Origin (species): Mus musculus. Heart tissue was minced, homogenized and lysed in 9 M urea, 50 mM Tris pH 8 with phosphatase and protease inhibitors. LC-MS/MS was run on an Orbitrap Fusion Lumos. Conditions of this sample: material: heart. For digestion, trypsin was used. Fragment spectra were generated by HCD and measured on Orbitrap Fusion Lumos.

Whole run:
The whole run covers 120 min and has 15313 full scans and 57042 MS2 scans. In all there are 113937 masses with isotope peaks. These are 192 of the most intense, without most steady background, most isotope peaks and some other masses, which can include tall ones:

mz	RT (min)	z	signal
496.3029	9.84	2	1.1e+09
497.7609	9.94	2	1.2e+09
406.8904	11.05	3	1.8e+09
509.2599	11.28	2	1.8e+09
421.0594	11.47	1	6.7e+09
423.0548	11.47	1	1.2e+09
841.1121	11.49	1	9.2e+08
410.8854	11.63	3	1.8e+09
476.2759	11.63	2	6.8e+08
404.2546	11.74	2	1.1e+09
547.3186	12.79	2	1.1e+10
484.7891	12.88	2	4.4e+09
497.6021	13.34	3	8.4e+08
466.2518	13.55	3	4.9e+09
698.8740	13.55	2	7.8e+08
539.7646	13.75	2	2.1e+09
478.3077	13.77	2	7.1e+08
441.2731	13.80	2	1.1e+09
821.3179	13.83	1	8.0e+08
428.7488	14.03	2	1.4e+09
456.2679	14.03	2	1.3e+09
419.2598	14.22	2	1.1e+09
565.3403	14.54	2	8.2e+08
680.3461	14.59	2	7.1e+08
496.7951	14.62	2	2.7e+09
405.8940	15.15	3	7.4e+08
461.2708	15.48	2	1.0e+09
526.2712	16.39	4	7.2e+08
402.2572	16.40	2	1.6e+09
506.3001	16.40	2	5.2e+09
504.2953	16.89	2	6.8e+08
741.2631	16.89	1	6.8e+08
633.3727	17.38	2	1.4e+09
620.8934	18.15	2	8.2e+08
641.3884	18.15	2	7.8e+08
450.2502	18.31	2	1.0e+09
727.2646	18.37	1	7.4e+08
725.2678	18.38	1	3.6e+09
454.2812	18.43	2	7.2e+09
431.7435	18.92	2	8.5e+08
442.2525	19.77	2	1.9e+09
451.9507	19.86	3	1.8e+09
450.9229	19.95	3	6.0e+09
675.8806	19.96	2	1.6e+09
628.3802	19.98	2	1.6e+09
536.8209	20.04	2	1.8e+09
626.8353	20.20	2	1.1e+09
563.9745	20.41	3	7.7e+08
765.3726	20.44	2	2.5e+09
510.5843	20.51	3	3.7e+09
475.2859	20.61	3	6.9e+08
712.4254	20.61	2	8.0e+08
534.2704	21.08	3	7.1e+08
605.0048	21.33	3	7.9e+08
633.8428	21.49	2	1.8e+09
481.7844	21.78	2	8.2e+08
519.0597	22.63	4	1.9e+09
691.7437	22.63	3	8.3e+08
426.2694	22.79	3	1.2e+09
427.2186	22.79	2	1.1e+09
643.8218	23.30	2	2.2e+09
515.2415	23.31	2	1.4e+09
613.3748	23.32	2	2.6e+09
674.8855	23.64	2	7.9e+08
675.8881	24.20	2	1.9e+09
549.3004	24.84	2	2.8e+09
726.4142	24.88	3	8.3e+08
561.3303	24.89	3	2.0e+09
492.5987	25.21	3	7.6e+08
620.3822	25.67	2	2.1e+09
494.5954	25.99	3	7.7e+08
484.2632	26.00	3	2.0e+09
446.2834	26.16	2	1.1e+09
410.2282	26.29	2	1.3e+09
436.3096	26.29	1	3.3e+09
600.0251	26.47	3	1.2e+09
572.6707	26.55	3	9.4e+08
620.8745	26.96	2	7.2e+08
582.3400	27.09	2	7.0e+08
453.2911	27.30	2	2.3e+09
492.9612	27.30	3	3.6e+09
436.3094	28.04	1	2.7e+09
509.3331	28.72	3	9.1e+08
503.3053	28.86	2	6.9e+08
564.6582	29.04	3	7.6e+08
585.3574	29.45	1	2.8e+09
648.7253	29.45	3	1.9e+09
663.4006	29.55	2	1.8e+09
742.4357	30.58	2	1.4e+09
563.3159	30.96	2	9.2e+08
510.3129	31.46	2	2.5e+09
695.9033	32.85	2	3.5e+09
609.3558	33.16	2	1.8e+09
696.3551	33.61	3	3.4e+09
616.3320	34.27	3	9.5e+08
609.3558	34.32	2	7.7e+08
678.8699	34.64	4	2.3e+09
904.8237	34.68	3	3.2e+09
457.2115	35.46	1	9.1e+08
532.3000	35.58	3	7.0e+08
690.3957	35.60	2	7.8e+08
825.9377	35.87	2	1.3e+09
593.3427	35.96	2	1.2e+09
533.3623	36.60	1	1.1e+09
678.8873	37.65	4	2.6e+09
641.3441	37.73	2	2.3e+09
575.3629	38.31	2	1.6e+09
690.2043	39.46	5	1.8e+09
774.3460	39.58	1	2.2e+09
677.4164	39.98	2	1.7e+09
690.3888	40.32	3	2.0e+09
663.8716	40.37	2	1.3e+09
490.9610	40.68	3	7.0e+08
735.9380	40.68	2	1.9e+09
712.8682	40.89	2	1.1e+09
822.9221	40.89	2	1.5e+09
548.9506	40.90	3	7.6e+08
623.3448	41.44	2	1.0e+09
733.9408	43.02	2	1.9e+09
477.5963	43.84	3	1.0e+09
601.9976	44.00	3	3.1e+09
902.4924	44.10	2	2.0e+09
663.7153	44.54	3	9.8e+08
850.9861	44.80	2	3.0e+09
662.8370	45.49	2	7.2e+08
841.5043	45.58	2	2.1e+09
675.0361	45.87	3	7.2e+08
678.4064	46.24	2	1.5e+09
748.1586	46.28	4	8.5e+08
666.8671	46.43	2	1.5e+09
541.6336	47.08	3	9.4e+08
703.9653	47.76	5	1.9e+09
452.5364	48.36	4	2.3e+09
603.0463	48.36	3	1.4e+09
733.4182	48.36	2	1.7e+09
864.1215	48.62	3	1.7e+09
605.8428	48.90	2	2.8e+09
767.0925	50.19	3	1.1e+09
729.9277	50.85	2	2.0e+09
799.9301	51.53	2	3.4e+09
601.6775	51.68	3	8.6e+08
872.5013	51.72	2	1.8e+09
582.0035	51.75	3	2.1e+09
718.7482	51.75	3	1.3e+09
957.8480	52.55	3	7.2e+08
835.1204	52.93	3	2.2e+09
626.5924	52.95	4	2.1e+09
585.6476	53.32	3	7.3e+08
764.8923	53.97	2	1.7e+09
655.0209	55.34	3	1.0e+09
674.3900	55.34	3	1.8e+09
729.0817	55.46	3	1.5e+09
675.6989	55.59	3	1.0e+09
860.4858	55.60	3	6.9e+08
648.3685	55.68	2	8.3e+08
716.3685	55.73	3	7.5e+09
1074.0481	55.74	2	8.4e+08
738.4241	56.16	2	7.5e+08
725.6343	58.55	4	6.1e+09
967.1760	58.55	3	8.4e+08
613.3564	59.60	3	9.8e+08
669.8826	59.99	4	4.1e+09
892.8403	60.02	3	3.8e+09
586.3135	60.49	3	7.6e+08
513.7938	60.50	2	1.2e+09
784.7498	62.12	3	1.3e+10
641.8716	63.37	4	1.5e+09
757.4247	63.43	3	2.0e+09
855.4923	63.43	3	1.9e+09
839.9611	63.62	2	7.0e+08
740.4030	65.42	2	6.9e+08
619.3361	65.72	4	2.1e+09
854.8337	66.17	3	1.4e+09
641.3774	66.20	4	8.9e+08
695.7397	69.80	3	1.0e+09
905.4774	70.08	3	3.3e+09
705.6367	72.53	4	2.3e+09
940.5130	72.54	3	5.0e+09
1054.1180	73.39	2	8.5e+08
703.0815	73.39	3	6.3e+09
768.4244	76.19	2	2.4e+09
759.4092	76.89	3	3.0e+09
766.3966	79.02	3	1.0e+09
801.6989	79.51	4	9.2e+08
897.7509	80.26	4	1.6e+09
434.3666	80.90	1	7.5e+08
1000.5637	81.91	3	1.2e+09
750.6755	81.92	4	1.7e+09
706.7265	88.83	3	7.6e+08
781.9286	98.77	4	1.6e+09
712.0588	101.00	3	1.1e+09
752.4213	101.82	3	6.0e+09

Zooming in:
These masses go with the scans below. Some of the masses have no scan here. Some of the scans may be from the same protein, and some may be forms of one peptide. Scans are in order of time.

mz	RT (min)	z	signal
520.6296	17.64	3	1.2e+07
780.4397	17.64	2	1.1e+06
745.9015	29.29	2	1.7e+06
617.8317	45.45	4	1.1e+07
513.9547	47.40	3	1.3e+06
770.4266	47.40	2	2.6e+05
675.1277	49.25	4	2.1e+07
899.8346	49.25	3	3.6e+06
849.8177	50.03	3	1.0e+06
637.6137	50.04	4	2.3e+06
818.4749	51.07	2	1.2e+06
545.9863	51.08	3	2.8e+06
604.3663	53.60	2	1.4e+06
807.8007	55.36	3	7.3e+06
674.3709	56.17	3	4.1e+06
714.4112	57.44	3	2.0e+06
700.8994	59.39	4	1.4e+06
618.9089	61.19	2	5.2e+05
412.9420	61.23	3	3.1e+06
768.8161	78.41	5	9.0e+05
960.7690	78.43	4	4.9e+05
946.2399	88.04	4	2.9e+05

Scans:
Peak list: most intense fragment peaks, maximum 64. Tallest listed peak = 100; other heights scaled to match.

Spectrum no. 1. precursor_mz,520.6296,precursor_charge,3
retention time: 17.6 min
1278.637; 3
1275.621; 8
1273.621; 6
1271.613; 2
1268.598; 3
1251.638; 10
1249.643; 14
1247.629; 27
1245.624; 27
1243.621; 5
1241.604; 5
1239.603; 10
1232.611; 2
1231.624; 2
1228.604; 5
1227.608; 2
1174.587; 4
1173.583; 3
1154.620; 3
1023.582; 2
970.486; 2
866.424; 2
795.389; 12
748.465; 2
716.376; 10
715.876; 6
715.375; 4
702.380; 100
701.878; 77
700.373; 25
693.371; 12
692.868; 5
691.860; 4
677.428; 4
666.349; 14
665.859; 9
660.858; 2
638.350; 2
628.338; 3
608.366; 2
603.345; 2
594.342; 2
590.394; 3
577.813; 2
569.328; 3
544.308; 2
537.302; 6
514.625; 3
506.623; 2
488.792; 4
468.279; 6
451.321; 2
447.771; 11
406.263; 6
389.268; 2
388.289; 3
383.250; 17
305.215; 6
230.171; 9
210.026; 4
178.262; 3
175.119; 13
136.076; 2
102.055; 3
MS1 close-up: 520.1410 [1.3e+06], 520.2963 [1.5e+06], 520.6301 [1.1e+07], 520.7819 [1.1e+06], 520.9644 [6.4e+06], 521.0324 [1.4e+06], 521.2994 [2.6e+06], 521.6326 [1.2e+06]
Peak annotations:
* 102.055 = imm. E
* 175.119 = y1+
* 305.215 = tag ion
* 383.250 = y4++
* 406.263 = b1+
* 447.771 = y5++
* 514.625 = prec-H2O+++
* 537.302 = b2+
* 577.813 = y7++
* 590.394 = y2-NH3+
* 638.350 = a3+
* 666.349 = b3+
* 677.428 = y3-NH3+
* 748.465 = y4-NH3+
* 795.389 = b4+
* 866.424 = b5+
* 1023.582 = y6+
* 1154.620 = y7+
Best hit: [TMTpro]-TMEEASK[TMTpro]R (confident, 99%)

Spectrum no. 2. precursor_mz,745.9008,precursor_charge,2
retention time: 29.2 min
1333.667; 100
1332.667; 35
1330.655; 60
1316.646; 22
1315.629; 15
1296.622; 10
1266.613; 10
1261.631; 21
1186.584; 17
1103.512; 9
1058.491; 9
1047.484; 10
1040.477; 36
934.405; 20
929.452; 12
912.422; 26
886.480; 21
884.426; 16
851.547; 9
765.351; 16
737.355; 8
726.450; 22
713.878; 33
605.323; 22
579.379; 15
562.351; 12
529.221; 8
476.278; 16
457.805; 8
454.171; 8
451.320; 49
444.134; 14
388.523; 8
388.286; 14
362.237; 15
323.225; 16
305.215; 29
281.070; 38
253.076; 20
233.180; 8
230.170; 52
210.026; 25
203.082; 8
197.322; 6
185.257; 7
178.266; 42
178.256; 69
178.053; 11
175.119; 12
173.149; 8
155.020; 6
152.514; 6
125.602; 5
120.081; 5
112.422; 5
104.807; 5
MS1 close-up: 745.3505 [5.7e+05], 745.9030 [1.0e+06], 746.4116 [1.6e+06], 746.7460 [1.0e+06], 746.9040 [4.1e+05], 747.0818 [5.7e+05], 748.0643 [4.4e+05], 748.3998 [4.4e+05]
Peak annotations:
* 120.081 = imm. F
* 305.215 = tag ion
* 362.237 = b1+
* 451.320 = y1+
* 476.278 = b2+
* 562.351 = y2-NH3+
* 579.379 = y2+
* 605.323 = b3+
* 726.450 = y3+
* 737.355 = a4+
* 765.351 = b4+
* 884.426 = a5+
* 886.480 = y4+
* 912.422 = b5+
* 1040.477 = b6+
Best hit: [TMTpro]-GNEC[Carbamidomethyl]FQK[TMTpro] (confident, 99%)

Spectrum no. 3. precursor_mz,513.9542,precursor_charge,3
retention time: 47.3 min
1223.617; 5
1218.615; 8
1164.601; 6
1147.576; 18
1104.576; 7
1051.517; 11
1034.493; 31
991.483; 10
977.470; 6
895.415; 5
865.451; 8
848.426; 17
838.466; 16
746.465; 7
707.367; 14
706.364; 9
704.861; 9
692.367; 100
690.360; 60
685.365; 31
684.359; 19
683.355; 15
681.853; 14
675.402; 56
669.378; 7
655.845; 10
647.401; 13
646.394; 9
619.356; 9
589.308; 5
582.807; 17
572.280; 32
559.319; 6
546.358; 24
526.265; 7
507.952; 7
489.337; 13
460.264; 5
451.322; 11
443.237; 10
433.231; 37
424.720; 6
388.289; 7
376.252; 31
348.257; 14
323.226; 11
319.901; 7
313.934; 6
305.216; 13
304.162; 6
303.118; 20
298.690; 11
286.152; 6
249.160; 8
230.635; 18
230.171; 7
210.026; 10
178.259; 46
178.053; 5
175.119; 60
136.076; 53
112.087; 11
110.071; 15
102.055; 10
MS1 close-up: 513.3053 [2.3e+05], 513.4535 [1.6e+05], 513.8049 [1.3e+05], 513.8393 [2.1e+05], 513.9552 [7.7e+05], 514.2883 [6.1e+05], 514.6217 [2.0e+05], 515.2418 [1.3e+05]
Peak annotations:
* 102.055 = imm. E
* 112.087 = imm. R-NH3
* 136.076 = imm. Y
* 175.119 = y1+
* 230.635 = y3++
* 286.152 = y2-H2O+
* 304.162 = y2+
* 305.216 = tag ion
* 348.257 = a1+
* 376.252 = b1+
* 424.720 = y6-NH3++
* 433.231 = y6++
* 443.237 = y3-NH3+
* 460.264 = y3+
* 489.337 = b2+
* 507.952 = prec-H2O+++
* 526.265 = y8++
* 546.358 = b3+
* 572.280 = y4-NH3+
* 582.807 = y9++
* 589.308 = y4+
* 647.401 = a4+
* 675.402 = b4+
* 685.365 = y5-NH3+
* 838.466 = b5+
* 848.426 = y6-NH3+
* 865.451 = y6+
* 977.470 = y7-NH3+
* 1034.493 = y8-NH3+
* 1051.517 = y8+
* 1147.576 = y9-NH3+
* 1164.601 = y9+
Best hit: [TMTpro]-ALGEYLERER (confident, 99%)

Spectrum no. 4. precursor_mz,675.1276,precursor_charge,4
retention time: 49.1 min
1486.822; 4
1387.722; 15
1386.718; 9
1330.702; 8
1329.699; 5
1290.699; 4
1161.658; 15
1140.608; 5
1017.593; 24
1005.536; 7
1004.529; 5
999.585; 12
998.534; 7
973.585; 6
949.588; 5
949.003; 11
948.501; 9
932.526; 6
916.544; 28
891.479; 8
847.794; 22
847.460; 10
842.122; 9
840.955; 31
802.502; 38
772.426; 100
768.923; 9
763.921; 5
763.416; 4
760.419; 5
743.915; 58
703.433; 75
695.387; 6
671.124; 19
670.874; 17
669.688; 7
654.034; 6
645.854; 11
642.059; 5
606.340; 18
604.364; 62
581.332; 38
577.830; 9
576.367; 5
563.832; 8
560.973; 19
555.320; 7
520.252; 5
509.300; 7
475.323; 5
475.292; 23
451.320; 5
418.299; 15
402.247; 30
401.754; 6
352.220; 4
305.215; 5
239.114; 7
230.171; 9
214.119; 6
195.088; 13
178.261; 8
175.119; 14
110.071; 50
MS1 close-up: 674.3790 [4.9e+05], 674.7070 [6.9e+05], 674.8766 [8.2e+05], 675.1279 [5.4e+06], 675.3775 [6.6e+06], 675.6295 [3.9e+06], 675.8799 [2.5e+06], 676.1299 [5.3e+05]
Peak annotations:
* 110.071 = imm. H
* 175.119 = y1+
* 195.088 = HG internal
* 214.119 = VN internal
* 239.114 = TH internal
* 305.215 = tag ion
* 402.247 = y3+
* 418.299 = b1+
* 475.292 = y5++
* 475.323 = b2+
* 560.973 = y12+++
* 576.367 = a3+
* 577.830 = b8++
* 581.332 = y7++
* 604.364 = b3+
* 606.340 = b9++
* 645.854 = y8++
* 670.874 = prec-NH3++++
* 671.124 = prec-NH3++++ M+1
* 695.387 = y9++
* 703.433 = b4+
* 743.915 = y10++
* 760.419 = PDK[TMTpro]D internal
* 763.416 = y11-H2O++
* 763.921 = y11-H2O++ M+1
* 768.923 = b12++
* 772.426 = y11++
* 802.502 = b5+
* 840.955 = y12++
* 891.479 = y13++
* 916.544 = b6+
* 948.501 = y14++
* 949.003 = y14++ M+1
* 999.585 = b7-H2O+
* 1017.593 = b7+
* 1140.608 = y18++
* 1161.658 = y7+
* 1290.699 = y8+
* 1486.822 = y10+
Best hit: [TMTpro]-LGEVVNTHGPVEPDK[TMTpro]DNIR (confident, 99%)

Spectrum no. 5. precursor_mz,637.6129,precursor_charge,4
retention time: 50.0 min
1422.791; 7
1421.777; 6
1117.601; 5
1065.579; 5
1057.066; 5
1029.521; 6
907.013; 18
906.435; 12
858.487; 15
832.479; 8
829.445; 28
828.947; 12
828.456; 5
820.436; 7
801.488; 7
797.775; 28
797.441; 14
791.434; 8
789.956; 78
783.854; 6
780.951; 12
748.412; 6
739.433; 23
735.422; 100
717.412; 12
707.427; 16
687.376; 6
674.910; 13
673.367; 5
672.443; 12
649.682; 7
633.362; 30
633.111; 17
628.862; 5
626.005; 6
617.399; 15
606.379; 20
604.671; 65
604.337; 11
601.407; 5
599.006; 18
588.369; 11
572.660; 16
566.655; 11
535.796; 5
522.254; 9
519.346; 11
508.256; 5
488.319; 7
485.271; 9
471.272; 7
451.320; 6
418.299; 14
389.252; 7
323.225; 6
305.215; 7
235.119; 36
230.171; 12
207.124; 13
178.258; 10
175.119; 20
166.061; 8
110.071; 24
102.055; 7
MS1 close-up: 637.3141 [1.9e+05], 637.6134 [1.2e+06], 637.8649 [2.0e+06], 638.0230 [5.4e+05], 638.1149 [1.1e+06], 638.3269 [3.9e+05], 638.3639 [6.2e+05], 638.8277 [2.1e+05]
Peak annotations:
* 102.055 = imm. E
* 110.071 = imm. H
* 175.119 = y1+
* 207.124 = PH-CO internal
* 235.119 = PH internal
* 305.215 = tag ion
* 389.252 = y3+
* 418.299 = b1+
* 485.271 = b6++
* 488.319 = y4+
* 519.346 = b2+
* 535.796 = b7++
* 572.660 = y12+++
* 588.369 = b3-H2O+
* 601.407 = y5+
* 606.379 = b3+
* 617.399 = y8++
* 626.005 = b11+++
* 633.111 = prec-H2O++++
* 633.362 = prec-NH3++++
* 649.682 = b12+++
* 672.443 = y6+
* 674.910 = y9++
* 687.376 = b13+++
* 707.427 = a4+
* 717.412 = b4-H2O+
* 735.422 = b4+
* 739.433 = y10++
* 780.951 = y11-H2O++
* 789.956 = y11++
* 801.488 = y7+
* 832.479 = b5+
* 858.487 = y12++
* 907.013 = y13++
* 1057.066 = y16-NH3++
* 1065.579 = y16++
Best hit: [TMTpro]-LTSEPHTEDK[TMTpro]EALVTIR (confident, 99%)

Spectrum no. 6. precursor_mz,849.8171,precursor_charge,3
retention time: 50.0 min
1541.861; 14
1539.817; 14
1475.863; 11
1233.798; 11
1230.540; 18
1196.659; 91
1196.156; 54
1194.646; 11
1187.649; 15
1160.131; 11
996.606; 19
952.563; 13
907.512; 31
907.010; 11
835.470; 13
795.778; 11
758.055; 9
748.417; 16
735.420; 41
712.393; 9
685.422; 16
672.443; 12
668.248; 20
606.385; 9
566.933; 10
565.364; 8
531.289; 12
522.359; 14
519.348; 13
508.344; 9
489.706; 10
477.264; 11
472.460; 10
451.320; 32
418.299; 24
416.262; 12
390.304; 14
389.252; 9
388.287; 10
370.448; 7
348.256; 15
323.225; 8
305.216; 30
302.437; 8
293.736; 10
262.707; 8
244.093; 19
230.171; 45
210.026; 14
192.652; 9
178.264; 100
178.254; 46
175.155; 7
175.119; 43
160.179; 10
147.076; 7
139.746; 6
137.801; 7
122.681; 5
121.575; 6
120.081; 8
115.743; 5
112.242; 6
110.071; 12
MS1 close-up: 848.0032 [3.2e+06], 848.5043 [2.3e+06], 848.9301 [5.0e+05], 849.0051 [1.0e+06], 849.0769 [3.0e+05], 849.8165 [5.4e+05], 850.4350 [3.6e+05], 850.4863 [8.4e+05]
The same neutral mass as scan 5, in a different charge state and at about the same time. The peaks in common include scan 5's b1+, b2+, b3+, b4+, y1+, y3+, y6+ and y13++.
Peak annotations:
* 110.071 = imm. H
* 175.119 = y1+
* 305.216 = tag ion
* 389.252 = y3+
* 390.304 = a1+
* 418.299 = b1+
* 519.348 = b2+
* 606.385 = b3+
* 672.443 = y6+
* 735.420 = b4+
* 907.010 = y13++
* 1233.798 = y8+
Best hit: [TMTpro]-LTSEPHTEDK[TMTpro]EALVTIR (confident, 99%)

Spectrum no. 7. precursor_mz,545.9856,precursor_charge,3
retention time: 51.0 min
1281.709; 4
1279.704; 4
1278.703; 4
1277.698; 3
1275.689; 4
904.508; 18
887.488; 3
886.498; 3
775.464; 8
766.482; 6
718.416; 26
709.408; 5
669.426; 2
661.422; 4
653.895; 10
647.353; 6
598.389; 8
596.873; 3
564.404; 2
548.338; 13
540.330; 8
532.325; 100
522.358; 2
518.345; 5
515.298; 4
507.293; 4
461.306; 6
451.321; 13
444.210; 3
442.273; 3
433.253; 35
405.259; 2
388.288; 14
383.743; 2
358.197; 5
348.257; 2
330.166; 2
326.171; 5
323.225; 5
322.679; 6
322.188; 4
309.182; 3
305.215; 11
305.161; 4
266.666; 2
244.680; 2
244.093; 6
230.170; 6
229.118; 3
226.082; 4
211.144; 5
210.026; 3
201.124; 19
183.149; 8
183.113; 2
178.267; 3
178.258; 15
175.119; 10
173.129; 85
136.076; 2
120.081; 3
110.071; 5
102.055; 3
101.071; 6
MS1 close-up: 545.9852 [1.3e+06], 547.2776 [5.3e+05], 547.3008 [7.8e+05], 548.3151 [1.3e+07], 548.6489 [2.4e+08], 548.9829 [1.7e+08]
Peak annotations:
* 102.055 = imm. E
* 120.081 = imm. F
* 173.129 = a2+
* 175.119 = y1+
* 183.113 = b2-H2O+
* 183.149 = PL-CO internal
* 201.124 = b2+
* 211.144 = PL internal
* 226.082 = EN-H2O internal
* 229.118 = VE internal
* 244.093 = EN internal
* 266.666 = y4++
* 305.161 = y2-NH3+
* 305.215 = tag ion
* 322.188 = y2+
* 326.171 = DPL internal
* 330.166 = b3+
* 444.210 = b4+
* 515.298 = y4-NH3+
* 532.325 = y4+
* 540.330 = y6++
* 548.338 = K[TMTpro]D internal
* 596.873 = y7++
* 647.353 = y5+
* 653.895 = y8++
* 661.422 = IK[TMTpro]D internal
* 709.408 = y9-H2O++
* 718.416 = y9++
* 775.464 = NIK[TMTpro]D internal
Best hit: TVENIK[TMTpro]DPLFR (confident, 99%)

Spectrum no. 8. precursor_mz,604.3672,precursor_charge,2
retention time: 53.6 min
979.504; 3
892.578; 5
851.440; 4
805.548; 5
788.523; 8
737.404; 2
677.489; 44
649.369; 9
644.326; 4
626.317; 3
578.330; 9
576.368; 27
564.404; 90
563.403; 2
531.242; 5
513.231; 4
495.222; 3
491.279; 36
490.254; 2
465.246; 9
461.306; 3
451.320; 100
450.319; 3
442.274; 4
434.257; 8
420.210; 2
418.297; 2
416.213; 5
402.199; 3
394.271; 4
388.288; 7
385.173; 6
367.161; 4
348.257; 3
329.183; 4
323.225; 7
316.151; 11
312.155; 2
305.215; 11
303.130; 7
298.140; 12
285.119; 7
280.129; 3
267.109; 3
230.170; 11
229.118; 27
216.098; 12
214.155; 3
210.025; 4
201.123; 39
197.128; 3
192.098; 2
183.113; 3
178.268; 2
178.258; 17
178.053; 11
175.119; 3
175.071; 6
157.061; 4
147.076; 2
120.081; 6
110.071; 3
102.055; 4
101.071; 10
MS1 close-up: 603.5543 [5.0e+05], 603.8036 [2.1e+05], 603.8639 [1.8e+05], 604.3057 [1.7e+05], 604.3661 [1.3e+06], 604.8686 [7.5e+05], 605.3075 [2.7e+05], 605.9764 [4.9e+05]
Peak annotations:
* 101.071 = imm. Q
* 147.076 = SS-CO internal
* 157.061 = SS-H2O internal
* 175.071 = SS internal
* 201.123 = a2+
* 216.098 = SQ internal
* 229.118 = b2+
* 285.119 = SSQ-H2O internal
* 298.140 = b3-H2O+
* 303.130 = SSQ internal
* 305.215 = tag ion
* 316.151 = b3+
* 329.183 = SQL internal
* 385.173 = b4-H2O+
* 416.213 = LSSQ internal
* 451.320 = y1+
* 513.231 = b5-H2O+
* 531.242 = b5+
* 564.404 = y2+
* 626.317 = b6-H2O+
* 644.326 = b6+
* 677.489 = y3+
* 788.523 = y4-NH3+
* 805.548 = y4+
* 892.578 = y5+
Best hit: DLSSQLLK[TMTpro] (confident, 99%)

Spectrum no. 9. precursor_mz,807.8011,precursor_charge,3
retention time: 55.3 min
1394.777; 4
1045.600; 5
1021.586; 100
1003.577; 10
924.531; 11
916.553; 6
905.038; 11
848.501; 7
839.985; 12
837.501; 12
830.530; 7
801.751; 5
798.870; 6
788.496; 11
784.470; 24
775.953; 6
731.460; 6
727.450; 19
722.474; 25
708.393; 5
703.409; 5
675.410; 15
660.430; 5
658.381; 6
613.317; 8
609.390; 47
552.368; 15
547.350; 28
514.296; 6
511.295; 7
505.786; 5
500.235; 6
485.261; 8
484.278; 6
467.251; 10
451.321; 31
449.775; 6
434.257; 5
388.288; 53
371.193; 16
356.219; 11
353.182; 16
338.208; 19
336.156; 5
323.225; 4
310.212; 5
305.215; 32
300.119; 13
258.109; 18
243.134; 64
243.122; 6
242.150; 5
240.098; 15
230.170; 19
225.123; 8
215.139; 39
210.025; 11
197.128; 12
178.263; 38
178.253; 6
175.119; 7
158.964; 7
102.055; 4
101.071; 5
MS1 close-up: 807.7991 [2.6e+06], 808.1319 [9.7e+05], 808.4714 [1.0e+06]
Peak annotations:
* 101.071 = imm. Q
* 102.055 = a1+
* 215.139 = a2+
* 225.123 = b2-H2O+
* 240.098 = EQ-H2O internal
* 242.150 = QL internal
* 243.134 = b2+
* 258.109 = EQ internal
* 300.119 = PSD internal
* 305.215 = tag ion
* 338.208 = b3-H2O+
* 353.182 = IEQ-H2O internal
* 356.219 = b3+
* 371.193 = IEQ internal
* 451.321 = y1+
* 467.251 = b4-H2O+
* 484.278 = LIEQ internal
* 485.261 = b4+
* 511.295 = y7++
* 547.350 = NK[TMTpro] internal
* 552.368 = y2+
* 609.390 = y3+
* 613.317 = b5+
* 675.410 = QNK[TMTpro] internal
* 708.393 = b6-H2O+
* 722.474 = y4+
* 727.450 = y8++
* 775.953 = y9-NH3++
* 784.470 = y9++
* 788.496 = LQNK[TMTpro] internal
* 837.501 = y5+
* 839.985 = y10-NH3++
* 848.501 = y10++
* 905.038 = y11++
* 924.531 = y6+
* 1003.577 = y7-H2O+
* 1021.586 = y7+
Best hit: ELIEQLQNK[TMTpro]PSDLGTK[TMTpro] (confident, 99%)

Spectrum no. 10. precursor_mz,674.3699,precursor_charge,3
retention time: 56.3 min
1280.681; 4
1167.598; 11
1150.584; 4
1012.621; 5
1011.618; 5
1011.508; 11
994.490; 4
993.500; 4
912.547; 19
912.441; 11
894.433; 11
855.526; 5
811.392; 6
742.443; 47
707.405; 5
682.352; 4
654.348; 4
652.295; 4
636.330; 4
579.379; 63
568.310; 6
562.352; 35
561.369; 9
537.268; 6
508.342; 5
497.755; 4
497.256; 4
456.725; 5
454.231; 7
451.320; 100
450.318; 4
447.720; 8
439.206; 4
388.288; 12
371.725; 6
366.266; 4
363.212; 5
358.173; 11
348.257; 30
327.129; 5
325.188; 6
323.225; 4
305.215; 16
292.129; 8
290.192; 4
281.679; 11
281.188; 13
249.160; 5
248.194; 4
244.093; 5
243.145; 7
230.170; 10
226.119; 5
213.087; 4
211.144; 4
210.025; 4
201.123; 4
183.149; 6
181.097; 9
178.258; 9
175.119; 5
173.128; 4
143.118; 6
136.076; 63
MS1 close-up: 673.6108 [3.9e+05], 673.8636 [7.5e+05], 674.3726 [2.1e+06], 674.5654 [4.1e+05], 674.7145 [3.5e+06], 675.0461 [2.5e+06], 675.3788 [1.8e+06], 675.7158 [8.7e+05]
Peak annotations: none
Best hit: none found

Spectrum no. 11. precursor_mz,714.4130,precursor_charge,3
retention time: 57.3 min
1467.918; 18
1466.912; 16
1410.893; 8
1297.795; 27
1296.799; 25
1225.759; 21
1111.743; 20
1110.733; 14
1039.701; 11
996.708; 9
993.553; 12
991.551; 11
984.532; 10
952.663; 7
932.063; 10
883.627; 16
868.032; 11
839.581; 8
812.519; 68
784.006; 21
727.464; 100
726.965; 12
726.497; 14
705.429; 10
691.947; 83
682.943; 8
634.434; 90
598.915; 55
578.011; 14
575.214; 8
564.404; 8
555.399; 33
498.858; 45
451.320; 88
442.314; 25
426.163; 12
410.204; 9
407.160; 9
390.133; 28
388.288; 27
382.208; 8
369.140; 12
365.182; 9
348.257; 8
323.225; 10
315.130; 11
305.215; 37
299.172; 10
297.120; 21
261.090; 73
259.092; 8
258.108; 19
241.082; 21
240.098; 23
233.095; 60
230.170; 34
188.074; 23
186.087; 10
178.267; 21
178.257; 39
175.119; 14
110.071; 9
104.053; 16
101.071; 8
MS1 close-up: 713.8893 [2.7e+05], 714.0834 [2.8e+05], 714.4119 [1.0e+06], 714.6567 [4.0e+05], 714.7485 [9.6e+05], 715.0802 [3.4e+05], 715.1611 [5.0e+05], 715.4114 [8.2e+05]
Peak annotations:
* 101.071 = imm. Q
* 104.053 = imm. M
* 186.087 = QG internal
* 233.095 = a2+
* 240.098 = EQ-H2O internal
* 241.082 = EE-H2O internal
* 258.108 = EQ internal
* 259.092 = EE internal
* 261.090 = b2+
* 297.120 = EQG-H2O internal
* 299.172 = QGL internal
* 305.215 = tag ion
* 315.130 = EQG internal
* 390.133 = b3+
* 442.314 = y2++
* 451.320 = y1+
* 498.858 = y3++
* 555.399 = y4++
* 575.214 = b5+
* 598.915 = y5++
* 634.434 = y6++
* 682.943 = y7-H2O++
* 691.947 = y7++
* 727.464 = y8++
* 784.006 = y9++
* 812.519 = y10++
* 868.032 = y11-NH3++
* 883.627 = y2+
* 932.063 = y12-H2O++
* 996.708 = y3+
Best hit: MEEQGLADASLLK[TMTpro]K[TMTpro] (confident, 99%)

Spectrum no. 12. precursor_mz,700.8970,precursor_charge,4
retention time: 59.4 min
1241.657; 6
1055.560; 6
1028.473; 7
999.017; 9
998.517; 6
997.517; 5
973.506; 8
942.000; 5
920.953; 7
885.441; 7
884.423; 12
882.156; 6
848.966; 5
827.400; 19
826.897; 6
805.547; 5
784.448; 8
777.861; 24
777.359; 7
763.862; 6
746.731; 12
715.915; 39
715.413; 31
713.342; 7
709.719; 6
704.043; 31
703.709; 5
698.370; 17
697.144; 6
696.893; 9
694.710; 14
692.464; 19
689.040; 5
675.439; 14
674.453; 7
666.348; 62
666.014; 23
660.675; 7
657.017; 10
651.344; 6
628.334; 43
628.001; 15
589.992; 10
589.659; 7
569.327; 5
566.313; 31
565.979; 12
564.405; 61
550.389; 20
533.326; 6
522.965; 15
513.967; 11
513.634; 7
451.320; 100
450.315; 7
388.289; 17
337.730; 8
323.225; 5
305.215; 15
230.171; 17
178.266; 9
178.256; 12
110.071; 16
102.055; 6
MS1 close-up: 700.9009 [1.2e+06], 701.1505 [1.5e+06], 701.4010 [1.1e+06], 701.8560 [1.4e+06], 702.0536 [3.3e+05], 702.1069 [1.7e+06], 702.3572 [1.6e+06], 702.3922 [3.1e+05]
Peak annotations:
* 102.055 = imm. E
* 110.071 = imm. H
* 305.215 = tag ion
* 451.320 = y1+
* 522.965 = b8+++
* 564.405 = y2+
* 565.979 = b9+++
* 569.327 = b2+
* 589.659 = b10+++
* 589.992 = b10+++ M+1
* 628.001 = b11+++
* 666.014 = b12+++
* 674.453 = y3-H2O+
* 675.439 = y3-NH3+
* 692.464 = y3+
* 698.370 = b3+
* 703.709 = b13+++
* 715.413 = b7++
* 715.915 = b7++ M+1
* 805.547 = y4+
* 997.517 = b6+
* 998.517 = b12++
* 999.017 = b12++ M+1
Best hit: [TMTpro]-TYEEGLK[TMTpro]HEAN[Deamidated]NLQLK[TMTpro] (possible, 40%); alternatively [TMTpro]-TYEEGLK[TMTpro]HEANN[Deamidated]LQLK[TMTpro] (possible, 40%)

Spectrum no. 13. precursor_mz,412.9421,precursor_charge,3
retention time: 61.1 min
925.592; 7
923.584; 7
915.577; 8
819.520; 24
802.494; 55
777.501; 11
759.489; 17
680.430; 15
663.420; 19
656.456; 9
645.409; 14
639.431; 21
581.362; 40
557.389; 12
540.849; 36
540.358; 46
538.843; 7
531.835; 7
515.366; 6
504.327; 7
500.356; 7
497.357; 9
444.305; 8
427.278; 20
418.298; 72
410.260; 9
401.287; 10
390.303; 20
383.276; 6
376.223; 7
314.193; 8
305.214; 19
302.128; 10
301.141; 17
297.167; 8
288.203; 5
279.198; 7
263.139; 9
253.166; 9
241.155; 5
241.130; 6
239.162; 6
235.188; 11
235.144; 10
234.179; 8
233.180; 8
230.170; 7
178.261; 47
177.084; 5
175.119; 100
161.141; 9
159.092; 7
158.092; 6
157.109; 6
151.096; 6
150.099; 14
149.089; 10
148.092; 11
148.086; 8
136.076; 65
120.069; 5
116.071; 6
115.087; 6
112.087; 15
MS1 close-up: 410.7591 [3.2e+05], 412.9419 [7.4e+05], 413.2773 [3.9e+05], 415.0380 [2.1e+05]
Peak annotations:
* 112.087 = imm. R-NH3
* 136.076 = imm. Y
* 157.109 = y1-H2O+
* 158.092 = y1-NH3+
* 175.119 = y1+
* 235.144 = YV-CO internal
* 263.139 = YV internal
* 279.198 = y4++
* 305.214 = tag ion
* 314.193 = y2-NH3+
* 376.223 = YVL internal
* 383.276 = LLR internal
* 390.303 = a1+
* 410.260 = y6++
* 418.298 = b1+
* 427.278 = y3-NH3+
* 444.305 = y3+
* 540.358 = y4-NH3+
* 557.389 = y4+
* 581.362 = b2+
* 639.431 = y5-NH3+
* 656.456 = y5+
* 680.430 = b3+
* 802.494 = y6-NH3+
* 819.520 = y6+
Best hit: [TMTpro]-IYVLLRR (probable, 95%); alternatively [TMTpro]-LYVLLRR (unlikely, 5%)

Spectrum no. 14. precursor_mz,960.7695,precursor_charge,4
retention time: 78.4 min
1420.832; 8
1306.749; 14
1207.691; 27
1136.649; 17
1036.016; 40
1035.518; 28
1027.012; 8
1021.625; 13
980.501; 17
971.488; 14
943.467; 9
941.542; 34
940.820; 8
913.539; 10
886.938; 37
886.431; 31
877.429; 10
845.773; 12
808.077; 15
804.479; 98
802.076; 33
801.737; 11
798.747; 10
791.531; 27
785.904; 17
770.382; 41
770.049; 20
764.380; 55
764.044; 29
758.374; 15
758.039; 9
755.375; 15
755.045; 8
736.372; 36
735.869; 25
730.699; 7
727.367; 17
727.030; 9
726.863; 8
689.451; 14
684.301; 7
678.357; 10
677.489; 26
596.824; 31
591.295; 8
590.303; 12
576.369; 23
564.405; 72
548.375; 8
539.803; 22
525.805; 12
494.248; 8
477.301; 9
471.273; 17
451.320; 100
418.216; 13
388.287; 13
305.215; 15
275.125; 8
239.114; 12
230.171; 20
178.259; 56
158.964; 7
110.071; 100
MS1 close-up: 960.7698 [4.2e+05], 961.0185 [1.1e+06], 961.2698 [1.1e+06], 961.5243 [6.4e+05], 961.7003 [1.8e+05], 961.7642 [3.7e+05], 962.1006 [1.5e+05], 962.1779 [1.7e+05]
Peak annotations:
* 110.071 = imm. H
* 239.114 = HT internal
* 275.125 = HH internal
* 305.215 = tag ion
* 451.320 = y1+
* 471.273 = b6++
* 477.301 = b2+
* 539.803 = b7++
* 548.375 = a3+
* 564.405 = y2+
* 576.369 = b3+
* 591.295 = b13+++
* 596.824 = b8++
* 677.489 = y3+
* 678.357 = b9++
* 689.451 = b4+
* 726.863 = b10-H2O++
* 735.869 = b10++
* 736.372 = b17+++
* 770.049 = b18+++
* 770.382 = b18+++ M+1
* 791.531 = y4+
* 804.479 = b5+
* 877.429 = b13-H2O++
* 886.431 = b13++
* 886.938 = b13++ M+1
* 913.539 = a6+
* 941.542 = b6+
* 971.488 = b15++
* 1021.625 = y6+
* 1027.012 = b16-NH3++
* 1035.518 = b16++
* 1036.016 = b16++ M+1
* 1136.649 = y7+
* 1207.691 = y8+
* 1306.749 = y9+
Best hit: [TMTpro]-TAVIDHHNYDVSDLGQHTLIVADTENLLK[TMTpro] (confident, 99%)

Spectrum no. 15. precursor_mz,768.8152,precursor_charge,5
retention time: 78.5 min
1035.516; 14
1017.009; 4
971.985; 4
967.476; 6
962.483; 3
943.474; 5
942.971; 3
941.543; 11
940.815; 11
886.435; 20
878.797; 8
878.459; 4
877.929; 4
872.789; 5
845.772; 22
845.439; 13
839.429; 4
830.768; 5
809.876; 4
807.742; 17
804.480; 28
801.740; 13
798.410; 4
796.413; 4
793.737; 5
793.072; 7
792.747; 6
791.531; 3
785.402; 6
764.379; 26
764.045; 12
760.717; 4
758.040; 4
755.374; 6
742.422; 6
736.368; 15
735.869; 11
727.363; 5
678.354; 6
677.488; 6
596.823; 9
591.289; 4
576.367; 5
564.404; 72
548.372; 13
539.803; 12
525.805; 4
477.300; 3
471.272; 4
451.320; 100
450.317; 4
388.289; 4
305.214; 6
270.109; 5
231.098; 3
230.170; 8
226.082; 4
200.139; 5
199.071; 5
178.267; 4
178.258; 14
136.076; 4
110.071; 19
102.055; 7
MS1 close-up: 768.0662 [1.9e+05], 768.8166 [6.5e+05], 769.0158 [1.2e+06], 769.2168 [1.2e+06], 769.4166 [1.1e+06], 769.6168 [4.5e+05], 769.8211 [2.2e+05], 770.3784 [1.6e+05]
The same neutral mass as scan 14, in a different charge state and at about the same time. Recurring here: scan 14's b13++, b13+++, b16++, b17+++, y1+, y2+, y3+ and y4+.
Peak annotations:
* 102.055 = imm. E
* 110.071 = imm. H
* 136.076 = imm. Y
* 231.098 = TE internal
* 305.214 = tag ion
* 451.320 = y1+
* 471.272 = b6++
* 477.300 = b2+
* 539.803 = b7++
* 548.372 = a3+
* 564.404 = y2+
* 576.367 = b3+
* 591.289 = b13+++
* 596.823 = b8++
* 677.488 = y3+
* 678.354 = b9++
* 735.869 = b10++
* 736.368 = b17+++
* 785.402 = b11++
* 791.531 = y4+
* 804.480 = b5+
* 807.742 = b19+++
* 845.439 = b20+++
* 845.772 = b20+++ M+1
* 878.459 = b21+++
* 878.797 = b21+++ M+1
* 886.435 = b13++
* 941.543 = b6+
* 942.971 = b14++
* 943.474 = b14++ M+1
* 962.483 = b15-H2O++
* 1035.516 = b16++
Best hit: [TMTpro]-TAVIDHHNYDVSDLGQHTLIVADTENLLK[TMTpro] (confident, 99%)

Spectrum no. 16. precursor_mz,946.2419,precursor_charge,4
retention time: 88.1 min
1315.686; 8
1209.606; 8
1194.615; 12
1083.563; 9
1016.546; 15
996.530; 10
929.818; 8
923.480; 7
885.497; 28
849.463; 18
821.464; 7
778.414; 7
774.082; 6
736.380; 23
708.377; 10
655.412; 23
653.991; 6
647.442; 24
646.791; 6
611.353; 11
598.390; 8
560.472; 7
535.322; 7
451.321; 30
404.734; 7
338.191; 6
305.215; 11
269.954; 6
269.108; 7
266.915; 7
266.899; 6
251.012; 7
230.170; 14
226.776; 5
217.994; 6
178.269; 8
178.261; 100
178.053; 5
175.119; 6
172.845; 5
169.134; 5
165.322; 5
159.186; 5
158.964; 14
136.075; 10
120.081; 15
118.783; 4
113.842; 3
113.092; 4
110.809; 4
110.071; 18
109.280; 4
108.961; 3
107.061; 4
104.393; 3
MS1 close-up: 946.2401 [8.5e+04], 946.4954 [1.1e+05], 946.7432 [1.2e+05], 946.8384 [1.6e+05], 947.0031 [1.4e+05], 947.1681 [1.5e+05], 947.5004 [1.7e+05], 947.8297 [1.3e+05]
Peak annotations:
* 110.071 = imm. H
* 120.081 = imm. F
* 305.215 = tag ion
* 451.321 = y1+
* 598.390 = y2+
* 655.412 = y3+
* 736.380 = b4+
* 821.464 = a5+
* 849.463 = b5+
* 885.497 = y5+
* 996.530 = b6+
* 1016.546 = y6+
* 1083.563 = b7+
Best hit: [TMTpro]-ESTNIFSPSDSLK[TMTpro]AEGDIEHMTEGFK[TMTpro] (probable, 90%)

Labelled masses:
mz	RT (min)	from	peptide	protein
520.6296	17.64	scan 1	[TMTpro]-TMEEASK[TMTpro]R	Nmt1
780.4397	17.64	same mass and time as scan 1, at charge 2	[TMTpro]-TMEEASK[TMTpro]R	Nmt1
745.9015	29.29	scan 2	[TMTpro]-GNEC[Carbamidomethyl]FQK[TMTpro]	Stip1
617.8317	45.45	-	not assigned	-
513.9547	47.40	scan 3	[TMTpro]-ALGEYLERER	Dync1h1
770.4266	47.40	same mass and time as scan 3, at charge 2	[TMTpro]-ALGEYLERER	Dync1h1
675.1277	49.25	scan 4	[TMTpro]-LGEVVNTHGPVEPDK[TMTpro]DNIR	Nmt1
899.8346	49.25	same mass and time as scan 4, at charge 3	[TMTpro]-LGEVVNTHGPVEPDK[TMTpro]DNIR	Nmt1
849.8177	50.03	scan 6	[TMTpro]-LTSEPHTEDK[TMTpro]EALVTIR	Atxn10
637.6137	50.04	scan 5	[TMTpro]-LTSEPHTEDK[TMTpro]EALVTIR	Atxn10
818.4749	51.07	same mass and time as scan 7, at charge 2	TVENIK[TMTpro]DPLFR	Dync1h1
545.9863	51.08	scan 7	TVENIK[TMTpro]DPLFR	Dync1h1
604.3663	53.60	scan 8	DLSSQLLK[TMTpro]	Dync1h1
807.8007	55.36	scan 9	ELIEQLQNK[TMTpro]PSDLGTK[TMTpro]	Stip1
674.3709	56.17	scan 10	not assigned	-
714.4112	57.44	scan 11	MEEQGLADASLLK[TMTpro]K[TMTpro]	Atxn10
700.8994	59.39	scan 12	[TMTpro]-TYEEGLK[TMTpro]HEAN[Deamidated]NLQLK[TMTpro] (only a guess)	Stip1, if the peptide is right
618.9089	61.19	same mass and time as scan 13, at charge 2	[TMTpro]-IYVLLRR	Erh
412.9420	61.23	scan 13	[TMTpro]-IYVLLRR	Erh
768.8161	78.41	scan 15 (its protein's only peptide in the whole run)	[TMTpro]-TAVIDHHNYDVSDLGQHTLIVADTENLLK[TMTpro]	Ddost (rests on one peptide)
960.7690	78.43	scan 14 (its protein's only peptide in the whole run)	[TMTpro]-TAVIDHHNYDVSDLGQHTLIVADTENLLK[TMTpro]	Ddost (rests on one peptide)
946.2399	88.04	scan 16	[TMTpro]-ESTNIFSPSDSLK[TMTpro]AEGDIEHMTEGFK[TMTpro]	Atxn10

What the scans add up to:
- Scans 1 and 4: 2 peptides of Glycylpeptide N-tetradecanoyltransferase 1 (Nmt1, O70310). These scans cover residues 108-115 and 128-146 of its 496 residues.
- Scans 2 and 9: 2 peptides of Stress-induced-phosphoprotein 1 (Stip1, Q60864). These scans cover residues 154-169 and 367-373 of its 543 residues. Scan 12 may belong here too.
- Scans 3, 7 and 8: 3 peptides of Cytoplasmic dynein 1 heavy chain 1 (Dync1h1, Q9JHU4). These scans cover residues 385-392, 1612-1621 and 4399-4409 of its 4644 residues.
- Scans 5, 6, 11 and 16: 3 peptides of Ataxin-10 (Atxn10, P28658). These scans cover residues 289-305, 346-371 and 439-452 of its 475 residues.